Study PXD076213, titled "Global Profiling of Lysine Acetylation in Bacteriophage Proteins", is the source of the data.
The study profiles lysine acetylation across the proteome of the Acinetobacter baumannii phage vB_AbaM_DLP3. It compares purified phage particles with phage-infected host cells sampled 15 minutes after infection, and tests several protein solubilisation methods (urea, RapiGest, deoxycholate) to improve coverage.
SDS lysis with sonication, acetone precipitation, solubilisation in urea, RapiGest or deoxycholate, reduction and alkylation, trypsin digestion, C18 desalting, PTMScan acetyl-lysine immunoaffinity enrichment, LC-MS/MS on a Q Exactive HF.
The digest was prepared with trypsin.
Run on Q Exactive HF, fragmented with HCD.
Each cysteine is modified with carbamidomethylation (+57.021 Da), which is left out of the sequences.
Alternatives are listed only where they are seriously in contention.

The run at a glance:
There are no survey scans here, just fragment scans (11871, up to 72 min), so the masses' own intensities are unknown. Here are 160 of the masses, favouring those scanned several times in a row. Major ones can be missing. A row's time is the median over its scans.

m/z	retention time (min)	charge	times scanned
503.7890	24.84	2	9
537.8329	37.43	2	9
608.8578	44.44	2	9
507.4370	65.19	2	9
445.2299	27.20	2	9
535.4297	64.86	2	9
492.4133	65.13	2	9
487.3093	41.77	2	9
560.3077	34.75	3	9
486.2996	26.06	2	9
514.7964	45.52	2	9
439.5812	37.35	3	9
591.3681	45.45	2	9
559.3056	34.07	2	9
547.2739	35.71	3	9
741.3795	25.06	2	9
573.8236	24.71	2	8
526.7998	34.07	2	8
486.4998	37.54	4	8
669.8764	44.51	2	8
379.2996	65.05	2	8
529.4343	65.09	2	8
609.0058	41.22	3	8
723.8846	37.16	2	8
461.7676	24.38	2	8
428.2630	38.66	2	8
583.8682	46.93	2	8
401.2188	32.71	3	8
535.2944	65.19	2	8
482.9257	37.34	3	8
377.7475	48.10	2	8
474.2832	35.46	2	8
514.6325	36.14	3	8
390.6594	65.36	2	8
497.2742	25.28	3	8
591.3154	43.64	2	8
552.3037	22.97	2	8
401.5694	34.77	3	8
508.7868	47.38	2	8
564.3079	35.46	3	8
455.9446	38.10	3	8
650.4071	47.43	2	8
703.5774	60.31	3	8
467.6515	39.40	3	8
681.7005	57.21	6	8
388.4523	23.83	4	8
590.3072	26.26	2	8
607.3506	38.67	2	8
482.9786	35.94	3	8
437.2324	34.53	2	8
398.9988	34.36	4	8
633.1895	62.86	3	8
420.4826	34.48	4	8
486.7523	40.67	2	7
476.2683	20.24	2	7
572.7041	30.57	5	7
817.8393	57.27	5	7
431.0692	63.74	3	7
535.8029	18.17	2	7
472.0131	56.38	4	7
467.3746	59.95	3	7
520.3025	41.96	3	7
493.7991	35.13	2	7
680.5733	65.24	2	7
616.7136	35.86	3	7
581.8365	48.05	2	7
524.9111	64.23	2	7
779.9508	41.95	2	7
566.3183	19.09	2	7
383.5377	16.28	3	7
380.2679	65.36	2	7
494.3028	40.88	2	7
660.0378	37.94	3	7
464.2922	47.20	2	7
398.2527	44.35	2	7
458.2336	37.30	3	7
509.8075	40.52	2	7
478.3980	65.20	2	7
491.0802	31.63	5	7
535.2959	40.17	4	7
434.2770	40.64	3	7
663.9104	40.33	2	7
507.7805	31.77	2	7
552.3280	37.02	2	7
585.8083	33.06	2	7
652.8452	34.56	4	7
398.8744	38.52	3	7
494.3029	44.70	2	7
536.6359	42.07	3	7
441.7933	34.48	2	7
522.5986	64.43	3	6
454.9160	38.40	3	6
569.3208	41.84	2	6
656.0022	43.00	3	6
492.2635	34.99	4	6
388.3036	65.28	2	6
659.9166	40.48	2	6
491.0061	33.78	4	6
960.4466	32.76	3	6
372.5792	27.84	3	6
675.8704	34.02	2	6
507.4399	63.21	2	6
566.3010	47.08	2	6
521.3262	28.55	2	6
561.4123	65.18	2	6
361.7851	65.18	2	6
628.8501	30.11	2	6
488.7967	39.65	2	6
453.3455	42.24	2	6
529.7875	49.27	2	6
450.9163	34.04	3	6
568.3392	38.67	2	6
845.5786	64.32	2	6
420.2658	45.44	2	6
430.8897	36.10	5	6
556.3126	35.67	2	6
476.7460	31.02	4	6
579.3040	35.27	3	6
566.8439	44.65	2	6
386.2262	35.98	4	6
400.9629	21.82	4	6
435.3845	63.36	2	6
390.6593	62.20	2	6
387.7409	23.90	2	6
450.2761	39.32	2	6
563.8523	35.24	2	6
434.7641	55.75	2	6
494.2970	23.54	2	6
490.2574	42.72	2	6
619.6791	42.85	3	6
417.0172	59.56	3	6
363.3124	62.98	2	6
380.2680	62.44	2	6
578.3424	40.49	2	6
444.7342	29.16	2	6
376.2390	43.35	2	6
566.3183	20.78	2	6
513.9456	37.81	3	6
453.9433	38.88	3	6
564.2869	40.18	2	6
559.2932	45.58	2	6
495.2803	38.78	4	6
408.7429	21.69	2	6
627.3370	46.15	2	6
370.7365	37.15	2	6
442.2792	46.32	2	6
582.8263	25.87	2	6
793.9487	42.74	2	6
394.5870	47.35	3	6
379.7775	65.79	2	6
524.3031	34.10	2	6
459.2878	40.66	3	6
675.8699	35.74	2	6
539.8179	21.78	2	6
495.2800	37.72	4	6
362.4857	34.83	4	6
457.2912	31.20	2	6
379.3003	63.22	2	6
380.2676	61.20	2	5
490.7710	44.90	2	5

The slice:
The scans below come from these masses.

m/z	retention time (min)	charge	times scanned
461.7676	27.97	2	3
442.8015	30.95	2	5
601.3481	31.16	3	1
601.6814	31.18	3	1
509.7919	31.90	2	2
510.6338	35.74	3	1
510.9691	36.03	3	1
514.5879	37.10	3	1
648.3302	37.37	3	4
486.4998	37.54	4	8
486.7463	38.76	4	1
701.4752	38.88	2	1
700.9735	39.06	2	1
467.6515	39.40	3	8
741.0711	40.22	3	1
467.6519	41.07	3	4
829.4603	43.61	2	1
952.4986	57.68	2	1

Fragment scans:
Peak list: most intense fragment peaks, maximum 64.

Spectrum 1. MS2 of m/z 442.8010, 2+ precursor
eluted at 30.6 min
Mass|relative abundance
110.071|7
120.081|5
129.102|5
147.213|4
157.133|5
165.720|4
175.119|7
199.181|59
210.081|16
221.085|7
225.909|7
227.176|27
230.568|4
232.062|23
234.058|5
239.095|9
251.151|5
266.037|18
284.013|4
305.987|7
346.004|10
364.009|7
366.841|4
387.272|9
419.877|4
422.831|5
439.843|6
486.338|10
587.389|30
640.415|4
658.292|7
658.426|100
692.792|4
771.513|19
Possible peptides: {"LLATVVLR": "near certain, 98%"}
Matched peaks: {"175.119": "y1", "387.272": "y3", "486.338": "y4", "587.389": "y5", "658.426": "y6", "771.513": "y7", "227.176": "b2", "640.415": "y6-18", "199.181": "a2"}

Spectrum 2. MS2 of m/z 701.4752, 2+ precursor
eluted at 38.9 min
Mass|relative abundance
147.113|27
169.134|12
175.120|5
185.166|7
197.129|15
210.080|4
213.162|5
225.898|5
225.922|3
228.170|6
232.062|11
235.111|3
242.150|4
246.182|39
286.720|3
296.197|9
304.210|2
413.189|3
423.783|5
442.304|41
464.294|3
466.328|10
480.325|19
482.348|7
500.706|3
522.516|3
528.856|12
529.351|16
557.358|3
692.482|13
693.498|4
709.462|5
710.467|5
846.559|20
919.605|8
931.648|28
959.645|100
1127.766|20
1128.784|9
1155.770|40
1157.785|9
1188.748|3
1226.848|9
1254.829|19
Possible peptides: {"IVIRPLPGLPVVK picked at isotope +1": "near certain, 99%"}
Matched peaks: {"147.113": "y1", "246.182": "y2", "442.304": "y4", "709.462": "y7", "919.605": "y9", "213.162": "b2", "482.348": "b4", "692.482": "b6", "846.559": "b8", "423.783": "b8(2+)", "959.645": "b9", "480.325": "b9(2+)", "528.856": "b10(2+)", "1155.770": "b11", "1254.829": "b12", "228.170": "y2-18", "185.166": "a2", "931.648": "a9", "1127.766": "a11", "169.134": "internal PV-28", "197.129": "internal PV", "296.197": "internal PVV", "710.467": "y7 13C"}

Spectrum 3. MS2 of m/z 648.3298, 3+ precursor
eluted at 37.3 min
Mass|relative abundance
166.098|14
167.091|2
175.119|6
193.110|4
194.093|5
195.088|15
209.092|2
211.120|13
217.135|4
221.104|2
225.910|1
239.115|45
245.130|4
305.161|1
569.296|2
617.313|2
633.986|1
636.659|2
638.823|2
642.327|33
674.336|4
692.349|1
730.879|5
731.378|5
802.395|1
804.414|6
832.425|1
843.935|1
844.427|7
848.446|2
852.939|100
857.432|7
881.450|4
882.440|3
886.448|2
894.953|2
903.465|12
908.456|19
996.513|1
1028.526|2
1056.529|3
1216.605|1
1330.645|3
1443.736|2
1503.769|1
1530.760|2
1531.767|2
Possible peptides: {"HTPFLNGYRPQFYFR": "near certain, 99%"}
Matched peaks: {"175.119": "y1", "857.432": "y6", "617.313": "y9(2+)", "674.336": "y10(2+)", "730.879": "y11(2+)", "804.414": "y12(2+)", "852.939": "y13(2+)", "903.465": "y14(2+)", "239.115": "b2", "305.161": "y2-17", "996.513": "y7-17", "1216.605": "y9-17", "1330.645": "y10-17", "844.427": "y13-17(2+)", "894.953": "y14-17(2+)", "221.104": "b2-18", "692.349": "b6-18", "802.395": "b13-18(2+)", "211.120": "a2", "642.327": "precursor-18(3+)", "217.135": "internal PF-28", "245.130": "internal PF", "731.378": "y11(2+) 13C"}

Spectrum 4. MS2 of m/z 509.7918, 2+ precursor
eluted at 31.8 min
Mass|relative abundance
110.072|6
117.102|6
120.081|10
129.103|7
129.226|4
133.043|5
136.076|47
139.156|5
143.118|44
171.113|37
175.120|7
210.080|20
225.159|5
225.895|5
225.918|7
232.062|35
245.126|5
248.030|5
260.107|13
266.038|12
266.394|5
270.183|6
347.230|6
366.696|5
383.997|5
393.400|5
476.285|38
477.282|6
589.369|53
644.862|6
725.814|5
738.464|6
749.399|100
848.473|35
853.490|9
Possible peptides: {"GLVCLTLSR": "near certain, 99%"}
Matched peaks: {"175.120": "y1", "476.285": "y4", "589.369": "y5", "749.399": "y6", "848.473": "y7", "171.113": "b2", "270.183": "b3", "245.126": "y2-17", "366.696": "y6-17(2+)", "143.118": "a2", "260.107": "internal VC", "133.043": "Imm-C(cam)"}

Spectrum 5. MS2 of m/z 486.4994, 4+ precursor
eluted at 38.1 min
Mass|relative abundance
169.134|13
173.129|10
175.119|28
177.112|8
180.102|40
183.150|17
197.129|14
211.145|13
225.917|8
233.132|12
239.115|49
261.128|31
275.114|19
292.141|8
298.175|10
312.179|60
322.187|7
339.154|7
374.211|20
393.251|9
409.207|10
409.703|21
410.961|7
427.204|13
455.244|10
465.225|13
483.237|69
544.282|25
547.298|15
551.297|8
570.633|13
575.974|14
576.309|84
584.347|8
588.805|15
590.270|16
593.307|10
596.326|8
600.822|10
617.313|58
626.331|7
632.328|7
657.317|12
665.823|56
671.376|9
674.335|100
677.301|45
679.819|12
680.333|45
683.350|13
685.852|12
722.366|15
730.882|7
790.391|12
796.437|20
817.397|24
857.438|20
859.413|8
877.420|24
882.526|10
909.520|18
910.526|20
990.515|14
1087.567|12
The same neutral mass as scan 3, at another charge. Recurring here: scan 3's b2, y1, y6, y9(2+), y10(2+) and y11(2+).
Possible peptides: {"HTPFLNGYRPQFYFR": "near certain, 99%"}
Matched peaks: {"175.119": "y1", "322.187": "y2", "632.328": "y4", "857.438": "y6", "588.805": "y8(2+)", "617.313": "y9(2+)", "674.335": "y10(2+)", "730.882": "y11(2+)", "239.115": "b2", "483.237": "b4", "596.326": "b5", "665.823": "y10-17(2+)", "722.366": "y11-17(2+)", "465.225": "b4-18", "455.244": "a4"}

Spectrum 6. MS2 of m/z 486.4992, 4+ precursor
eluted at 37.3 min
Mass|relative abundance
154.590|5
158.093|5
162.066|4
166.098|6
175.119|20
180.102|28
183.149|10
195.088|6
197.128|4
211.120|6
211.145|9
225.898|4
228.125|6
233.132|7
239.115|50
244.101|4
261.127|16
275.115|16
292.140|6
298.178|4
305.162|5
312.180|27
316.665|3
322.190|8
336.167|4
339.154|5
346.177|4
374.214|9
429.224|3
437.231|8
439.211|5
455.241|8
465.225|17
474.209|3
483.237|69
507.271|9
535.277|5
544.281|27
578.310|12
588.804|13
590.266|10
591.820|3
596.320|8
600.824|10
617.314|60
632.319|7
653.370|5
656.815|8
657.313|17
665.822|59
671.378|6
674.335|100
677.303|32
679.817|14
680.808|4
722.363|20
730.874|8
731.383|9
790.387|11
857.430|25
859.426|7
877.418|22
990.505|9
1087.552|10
Same neutral mass as scan 3, at another charge and at about the same time. The peaks in common include that scan's b2, y1, y6, y9(2+), y10(2+) and y11(2+).
Possible peptides: {"HTPFLNGYRPQFYFR": "near certain, 99%"}
Matched peaks: {"175.119": "y1", "322.190": "y2", "632.319": "y4", "316.665": "y4(2+)", "857.430": "y6", "429.224": "y6(2+)", "507.271": "y7(2+)", "588.804": "y8(2+)", "617.314": "y9(2+)", "674.335": "y10(2+)", "730.874": "y11(2+)", "239.115": "b2", "336.167": "b3", "483.237": "b4", "596.320": "b5", "158.093": "y1-17", "305.162": "y2-17", "665.822": "y10-17(2+)", "722.363": "y11-17(2+)", "465.225": "b4-18", "578.310": "b5-18", "211.120": "a2", "455.241": "a4", "346.177": "internal TPF"}

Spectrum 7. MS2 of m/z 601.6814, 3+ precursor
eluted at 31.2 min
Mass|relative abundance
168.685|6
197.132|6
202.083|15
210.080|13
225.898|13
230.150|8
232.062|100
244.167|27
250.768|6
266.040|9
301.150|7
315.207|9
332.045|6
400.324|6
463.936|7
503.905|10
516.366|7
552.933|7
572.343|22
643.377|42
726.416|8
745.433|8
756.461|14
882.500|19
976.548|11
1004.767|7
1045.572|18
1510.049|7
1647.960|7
Possible peptides: {"SNVTKPVVGYIAGVTAPK picked at isotope +2": "near certain, 99%"}
Matched peaks: {"244.167": "y2", "315.207": "y3", "572.343": "y6", "643.377": "y7", "756.461": "y8", "976.548": "y10", "202.083": "b2", "301.150": "b3", "726.416": "b7", "882.500": "b9", "1045.572": "b10", "230.150": "internal TK"}

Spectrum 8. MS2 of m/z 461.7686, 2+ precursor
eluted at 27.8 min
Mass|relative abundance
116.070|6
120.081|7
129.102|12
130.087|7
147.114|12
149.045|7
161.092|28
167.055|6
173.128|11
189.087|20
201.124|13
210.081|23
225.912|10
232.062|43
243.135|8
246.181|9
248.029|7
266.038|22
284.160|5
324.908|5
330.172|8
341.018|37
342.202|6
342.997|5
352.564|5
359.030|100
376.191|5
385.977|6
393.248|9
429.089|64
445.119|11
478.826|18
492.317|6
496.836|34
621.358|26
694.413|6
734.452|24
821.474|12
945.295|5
Possible peptides: {"TSIEVFVK": "near certain, 99%"}
Matched peaks: {"147.114": "y1", "246.181": "y2", "393.248": "y3", "492.317": "y4", "621.358": "y5", "821.474": "y7", "189.087": "b2", "129.102": "y1-18", "130.087": "y1-17", "284.160": "b3-18", "161.092": "a2", "342.202": "internal IEV", "120.081": "Imm-F"}

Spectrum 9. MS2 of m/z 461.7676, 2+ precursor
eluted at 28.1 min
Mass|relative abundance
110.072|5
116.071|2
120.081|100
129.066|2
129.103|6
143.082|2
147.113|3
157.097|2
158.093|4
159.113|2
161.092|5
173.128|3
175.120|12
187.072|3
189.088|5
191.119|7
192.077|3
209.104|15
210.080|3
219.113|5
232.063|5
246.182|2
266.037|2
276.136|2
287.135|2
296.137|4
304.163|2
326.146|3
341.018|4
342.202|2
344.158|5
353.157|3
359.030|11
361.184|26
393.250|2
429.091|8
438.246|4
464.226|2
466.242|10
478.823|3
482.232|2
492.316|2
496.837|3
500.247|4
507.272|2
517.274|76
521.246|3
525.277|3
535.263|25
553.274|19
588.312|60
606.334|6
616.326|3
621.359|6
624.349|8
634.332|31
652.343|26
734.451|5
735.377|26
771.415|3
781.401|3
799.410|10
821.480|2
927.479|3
Same precursor as scan 8 and at about the same time. The peaks in common include that scan's b2, y1, y2, y3, y4, y5 and y7.
Possible peptides: {"TSIEVFVK": "near certain, 99%"}
Matched peaks: {"147.113": "y1", "246.182": "y2", "393.250": "y3", "492.316": "y4", "621.359": "y5", "734.451": "y6", "821.480": "y7", "189.088": "b2", "129.103": "y1-18", "161.092": "a2", "342.202": "internal IEV", "120.081": "Imm-F"}

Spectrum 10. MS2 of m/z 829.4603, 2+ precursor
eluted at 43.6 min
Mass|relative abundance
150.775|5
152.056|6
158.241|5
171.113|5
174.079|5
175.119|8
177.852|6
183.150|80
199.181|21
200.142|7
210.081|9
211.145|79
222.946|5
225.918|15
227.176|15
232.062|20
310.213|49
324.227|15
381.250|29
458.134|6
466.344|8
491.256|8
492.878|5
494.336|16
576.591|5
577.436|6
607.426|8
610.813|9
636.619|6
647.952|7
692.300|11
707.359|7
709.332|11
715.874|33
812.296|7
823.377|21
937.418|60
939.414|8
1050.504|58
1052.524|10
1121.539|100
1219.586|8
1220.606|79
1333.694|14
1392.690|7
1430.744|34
Possible peptides: unknown

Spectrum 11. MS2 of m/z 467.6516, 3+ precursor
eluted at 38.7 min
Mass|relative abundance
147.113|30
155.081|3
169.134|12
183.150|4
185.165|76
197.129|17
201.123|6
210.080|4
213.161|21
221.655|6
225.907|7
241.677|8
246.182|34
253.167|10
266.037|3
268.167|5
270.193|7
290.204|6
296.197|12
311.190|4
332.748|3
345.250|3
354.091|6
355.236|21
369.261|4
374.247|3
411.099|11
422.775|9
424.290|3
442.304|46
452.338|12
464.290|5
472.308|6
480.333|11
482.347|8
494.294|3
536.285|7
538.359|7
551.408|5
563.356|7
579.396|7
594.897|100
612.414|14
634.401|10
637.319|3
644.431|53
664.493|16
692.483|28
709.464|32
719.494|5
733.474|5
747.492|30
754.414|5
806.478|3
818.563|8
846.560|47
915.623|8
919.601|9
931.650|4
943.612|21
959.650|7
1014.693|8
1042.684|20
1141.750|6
Possible peptides: {"IVIRPLPGLPVVK": "near certain, 99%"}
Matched peaks: {"147.113": "y1", "246.182": "y2", "345.250": "y3", "442.304": "y4", "221.655": "y4(2+)", "612.414": "y6", "709.464": "y7", "355.236": "y7(2+)", "919.601": "y9", "538.359": "y10(2+)", "594.897": "y11(2+)", "644.431": "y12(2+)", "213.161": "b2", "482.347": "b4", "241.677": "b4(2+)", "579.396": "b5", "290.204": "b5(2+)", "692.483": "b6", "846.560": "b8", "959.650": "b9", "424.290": "y4-18", "185.165": "a2", "551.408": "a5", "664.493": "a6", "818.563": "a8", "931.650": "a9", "155.081": "internal PG", "169.134": "internal PV-28", "197.129": "internal PV", "268.167": "internal LPG", "270.193": "internal IR", "296.197": "internal PVV", "369.261": "internal VIR", "464.290": "internal PGLPV", "480.333": "internal IRPL", "563.356": "internal PGLPVV"}

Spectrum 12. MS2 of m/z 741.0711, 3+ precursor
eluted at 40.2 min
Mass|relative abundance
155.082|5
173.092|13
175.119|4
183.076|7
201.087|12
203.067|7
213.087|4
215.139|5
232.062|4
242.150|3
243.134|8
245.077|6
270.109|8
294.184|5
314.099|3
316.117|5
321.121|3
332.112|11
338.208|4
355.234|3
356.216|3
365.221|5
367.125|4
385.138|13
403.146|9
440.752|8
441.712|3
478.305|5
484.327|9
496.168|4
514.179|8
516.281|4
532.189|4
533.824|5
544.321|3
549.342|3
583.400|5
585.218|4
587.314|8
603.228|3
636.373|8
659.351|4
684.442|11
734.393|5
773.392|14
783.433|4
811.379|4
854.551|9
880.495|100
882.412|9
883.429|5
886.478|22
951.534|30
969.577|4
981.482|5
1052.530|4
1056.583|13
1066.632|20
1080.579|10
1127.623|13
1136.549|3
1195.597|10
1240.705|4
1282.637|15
Possible peptides: {"NEIHM[Oxidation]GIAVATPDGLTVPVLR picked at isotope +2": "near certain, 98%"}
Matched peaks: {"175.119": "y1", "484.327": "y4", "583.400": "y5", "684.442": "y6", "854.551": "y8", "969.577": "y9", "1066.632": "y10", "533.824": "y10(2+)", "811.379": "b7", "882.412": "b8", "441.712": "b8(2+)", "981.482": "b9", "1052.530": "b10", "1136.549": "b11-17", "734.393": "precursor-18(3+)"}

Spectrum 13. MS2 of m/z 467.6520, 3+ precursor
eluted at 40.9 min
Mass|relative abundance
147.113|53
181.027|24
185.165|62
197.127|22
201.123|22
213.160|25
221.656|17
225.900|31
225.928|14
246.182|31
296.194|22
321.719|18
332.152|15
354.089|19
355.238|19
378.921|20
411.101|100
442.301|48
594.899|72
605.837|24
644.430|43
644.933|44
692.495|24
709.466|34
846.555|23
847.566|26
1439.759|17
The same precursor as scan 11, but 2 min later. Recurring here: scan 11's y1, y2, y4, y4(2+), y7, y7(2+), y11(2+) and y12(2+).
Possible peptides: {"IVIRPLPGLPVVK": "near certain, 99%"}
Matched peaks: {"147.113": "y1", "246.182": "y2", "442.301": "y4", "221.656": "y4(2+)", "709.466": "y7", "355.238": "y7(2+)", "594.899": "y11(2+)", "644.430": "y12(2+)", "213.160": "b2", "692.495": "b6", "846.555": "b8", "185.165": "a2", "197.127": "internal PV", "644.933": "y12(2+) 13C"}

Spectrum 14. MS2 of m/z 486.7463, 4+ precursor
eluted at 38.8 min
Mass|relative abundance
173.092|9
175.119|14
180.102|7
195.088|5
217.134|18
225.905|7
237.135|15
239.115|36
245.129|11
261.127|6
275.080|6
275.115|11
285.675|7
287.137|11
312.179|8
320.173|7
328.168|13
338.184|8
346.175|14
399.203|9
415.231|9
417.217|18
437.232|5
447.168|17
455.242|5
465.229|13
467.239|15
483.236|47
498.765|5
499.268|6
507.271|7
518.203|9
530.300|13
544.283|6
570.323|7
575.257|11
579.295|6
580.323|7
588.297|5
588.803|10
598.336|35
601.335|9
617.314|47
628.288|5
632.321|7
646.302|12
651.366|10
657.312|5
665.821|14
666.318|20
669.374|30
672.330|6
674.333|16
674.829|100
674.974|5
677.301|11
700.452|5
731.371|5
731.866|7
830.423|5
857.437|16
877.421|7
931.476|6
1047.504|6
Against scan 5, the neutral mass is about 0.99 Da heavier. The peaks in common include that scan's b2, b4, y1, y4, y6, y8(2+) and y9(2+). Moved by the same mass, divided by the ion's charge: that scan's y10(2+) to 674.829, y11(2+) to 731.371.
Possible peptides: {"HTPFLN[Deamidated]GYRPQFYFR": "very likely, 95%"}
Matched peaks: {"175.119": "y1", "632.321": "y4", "857.437": "y6", "507.271": "y7(2+)", "588.803": "y8(2+)", "617.314": "y9(2+)", "674.829": "y10(2+)", "731.371": "y11(2+)", "239.115": "b2", "483.236": "b4", "467.239": "y3-18", "666.318": "y10-17(2+)", "465.229": "b4-18", "455.242": "a4", "328.168": "internal TPF-18", "346.175": "internal TPF", "731.866": "y11(2+) 13C"}

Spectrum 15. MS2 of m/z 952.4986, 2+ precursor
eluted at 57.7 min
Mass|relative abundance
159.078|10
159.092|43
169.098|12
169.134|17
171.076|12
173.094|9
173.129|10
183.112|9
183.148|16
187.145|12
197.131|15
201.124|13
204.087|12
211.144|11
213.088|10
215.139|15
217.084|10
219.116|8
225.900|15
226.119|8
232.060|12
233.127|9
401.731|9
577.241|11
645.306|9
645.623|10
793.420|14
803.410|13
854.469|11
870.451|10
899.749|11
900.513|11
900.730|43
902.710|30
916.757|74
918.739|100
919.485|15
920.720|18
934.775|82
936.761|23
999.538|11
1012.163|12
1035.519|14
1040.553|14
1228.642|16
Possible peptides: unidentified

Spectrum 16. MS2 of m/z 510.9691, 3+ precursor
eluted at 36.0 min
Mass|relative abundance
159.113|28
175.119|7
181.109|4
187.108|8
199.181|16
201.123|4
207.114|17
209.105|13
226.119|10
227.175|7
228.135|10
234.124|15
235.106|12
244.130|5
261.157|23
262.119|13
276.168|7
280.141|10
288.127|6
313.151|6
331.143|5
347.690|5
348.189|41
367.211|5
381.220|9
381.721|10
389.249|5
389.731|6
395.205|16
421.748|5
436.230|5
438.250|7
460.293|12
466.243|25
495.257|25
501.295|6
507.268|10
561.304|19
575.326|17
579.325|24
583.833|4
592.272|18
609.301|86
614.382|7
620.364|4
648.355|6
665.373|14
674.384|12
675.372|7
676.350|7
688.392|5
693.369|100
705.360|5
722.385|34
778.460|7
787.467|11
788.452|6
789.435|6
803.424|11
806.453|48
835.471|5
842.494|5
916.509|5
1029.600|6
Possible peptides: {"IIHHLIDLDALTR picked at isotope +1": "very likely, 90%"}
Matched peaks: {"175.119": "y1", "276.168": "y2", "389.249": "y3", "460.293": "y4", "575.326": "y5", "688.392": "y6", "803.424": "y7", "916.509": "y8", "1029.600": "y9", "583.833": "y10(2+)", "227.175": "b2", "501.295": "b4", "614.382": "b5", "842.494": "b7", "421.748": "b7(2+)", "199.181": "a2"}

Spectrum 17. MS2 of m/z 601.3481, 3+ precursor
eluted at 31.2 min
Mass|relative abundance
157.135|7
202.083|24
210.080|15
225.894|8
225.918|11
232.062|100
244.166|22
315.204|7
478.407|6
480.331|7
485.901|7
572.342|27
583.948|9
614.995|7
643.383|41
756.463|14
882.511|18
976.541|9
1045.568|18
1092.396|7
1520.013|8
Possible peptides: {"SNVTKPVVGYIAGVTAPK picked at isotope +1": "very likely, 90%"}
Matched peaks: {"244.166": "y2", "315.204": "y3", "572.342": "y6", "643.383": "y7", "756.463": "y8", "976.541": "y10", "202.083": "b2", "882.511": "b9", "1045.568": "b10"}

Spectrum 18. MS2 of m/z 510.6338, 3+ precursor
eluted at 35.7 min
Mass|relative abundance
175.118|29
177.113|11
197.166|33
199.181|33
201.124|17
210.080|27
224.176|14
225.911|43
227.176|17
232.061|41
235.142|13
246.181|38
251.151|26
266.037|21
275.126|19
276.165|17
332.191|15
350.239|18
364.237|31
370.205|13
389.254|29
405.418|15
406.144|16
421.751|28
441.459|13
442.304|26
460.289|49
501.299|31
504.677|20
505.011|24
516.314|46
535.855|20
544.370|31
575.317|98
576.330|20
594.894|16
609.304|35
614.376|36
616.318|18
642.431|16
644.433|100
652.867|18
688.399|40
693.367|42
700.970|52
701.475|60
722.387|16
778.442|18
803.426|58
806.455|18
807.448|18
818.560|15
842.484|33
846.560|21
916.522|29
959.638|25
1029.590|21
Possible peptides: {"IIHHLIDLDALTR": "near certain, 99%"}
Matched peaks: {"175.118": "y1", "276.165": "y2", "389.254": "y3", "460.289": "y4", "575.317": "y5", "688.399": "y6", "803.426": "y7", "916.522": "y8", "1029.590": "y9", "227.176": "b2", "364.237": "b3", "501.299": "b4", "251.151": "b4(2+)", "614.376": "b5", "842.484": "b7", "421.751": "b7(2+)", "199.181": "a2"}
Probable co-eluting peptide: SVAHALNILNFSNK (3+), giving y5 609.304, b7 693.367, y6 722.387, b8 806.455

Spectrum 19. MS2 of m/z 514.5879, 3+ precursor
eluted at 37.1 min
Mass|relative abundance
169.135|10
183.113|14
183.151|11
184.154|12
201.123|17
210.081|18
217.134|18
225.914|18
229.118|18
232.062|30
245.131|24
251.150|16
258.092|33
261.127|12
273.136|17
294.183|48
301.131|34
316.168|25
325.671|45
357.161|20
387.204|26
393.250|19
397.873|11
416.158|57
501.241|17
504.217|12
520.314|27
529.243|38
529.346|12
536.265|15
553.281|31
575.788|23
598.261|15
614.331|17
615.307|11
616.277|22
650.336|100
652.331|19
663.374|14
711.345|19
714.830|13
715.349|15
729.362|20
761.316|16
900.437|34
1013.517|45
Possible peptides: {"LDYHLSYPCVFK": "near certain, 99%"}
Matched peaks: {"294.183": "y2", "393.250": "y3", "553.281": "y4", "650.336": "y5", "325.671": "y5(2+)", "900.437": "y7", "1013.517": "y8", "575.788": "y9(2+)", "714.830": "y11(2+)", "229.118": "b2", "529.243": "b4", "729.362": "b6", "711.345": "b6-18", "201.123": "a2", "251.150": "internal HL", "258.092": "internal PC", "261.127": "internal YP", "273.136": "internal YH-28", "301.131": "internal YH", "357.161": "internal PCV", "416.158": "internal DYH"}

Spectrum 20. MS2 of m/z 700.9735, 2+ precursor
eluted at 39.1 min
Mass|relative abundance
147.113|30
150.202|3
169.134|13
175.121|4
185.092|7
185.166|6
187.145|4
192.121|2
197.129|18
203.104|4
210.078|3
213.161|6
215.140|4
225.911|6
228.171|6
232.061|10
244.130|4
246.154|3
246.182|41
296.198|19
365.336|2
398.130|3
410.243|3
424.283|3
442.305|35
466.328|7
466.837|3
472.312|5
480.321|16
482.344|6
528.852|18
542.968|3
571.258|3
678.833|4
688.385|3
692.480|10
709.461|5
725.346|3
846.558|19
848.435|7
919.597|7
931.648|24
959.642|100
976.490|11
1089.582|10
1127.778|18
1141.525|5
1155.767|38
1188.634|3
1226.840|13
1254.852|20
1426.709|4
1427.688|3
Same neutral mass as scan 11, at another charge and at about the same time. Recurring here: scan 11's b6, b8, b9, y1, y2, y4, y7 and y9.
Possible peptides: {"IVIRPLPGLPVVK": "near certain, 99%"}
Matched peaks: {"147.113": "y1", "246.182": "y2", "442.305": "y4", "709.461": "y7", "919.597": "y9", "213.161": "b2", "482.344": "b4", "692.480": "b6", "846.558": "b8", "959.642": "b9", "480.321": "b9(2+)", "528.852": "b10(2+)", "1155.767": "b11", "228.171": "y2-18", "185.166": "a2", "931.648": "a9", "169.134": "internal PV-28", "197.129": "internal PV", "296.198": "internal PVV"}

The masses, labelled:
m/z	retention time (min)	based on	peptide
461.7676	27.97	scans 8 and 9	TSIEVFVK
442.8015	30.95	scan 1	LLATVVLR
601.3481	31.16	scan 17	SNVTKPVVGYIAGVTAPK picked at isotope +1
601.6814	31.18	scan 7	SNVTKPVVGYIAGVTAPK picked at isotope +2
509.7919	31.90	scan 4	GLVCLTLSR
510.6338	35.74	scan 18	IIHHLIDLDALTR
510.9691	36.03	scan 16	IIHHLIDLDALTR picked at isotope +1
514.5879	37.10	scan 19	LDYHLSYPCVFK
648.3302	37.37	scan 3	HTPFLNGYRPQFYFR
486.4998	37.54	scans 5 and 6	HTPFLNGYRPQFYFR
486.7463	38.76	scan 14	HTPFLN[Deamidated]GYRPQFYFR
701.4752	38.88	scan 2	IVIRPLPGLPVVK picked at isotope +1
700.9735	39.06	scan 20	IVIRPLPGLPVVK
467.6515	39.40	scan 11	IVIRPLPGLPVVK
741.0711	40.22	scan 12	NEIHM[Oxidation]GIAVATPDGLTVPVLR picked at isotope +2
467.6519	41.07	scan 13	IVIRPLPGLPVVK
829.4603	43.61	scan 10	unassigned
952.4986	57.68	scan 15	unassigned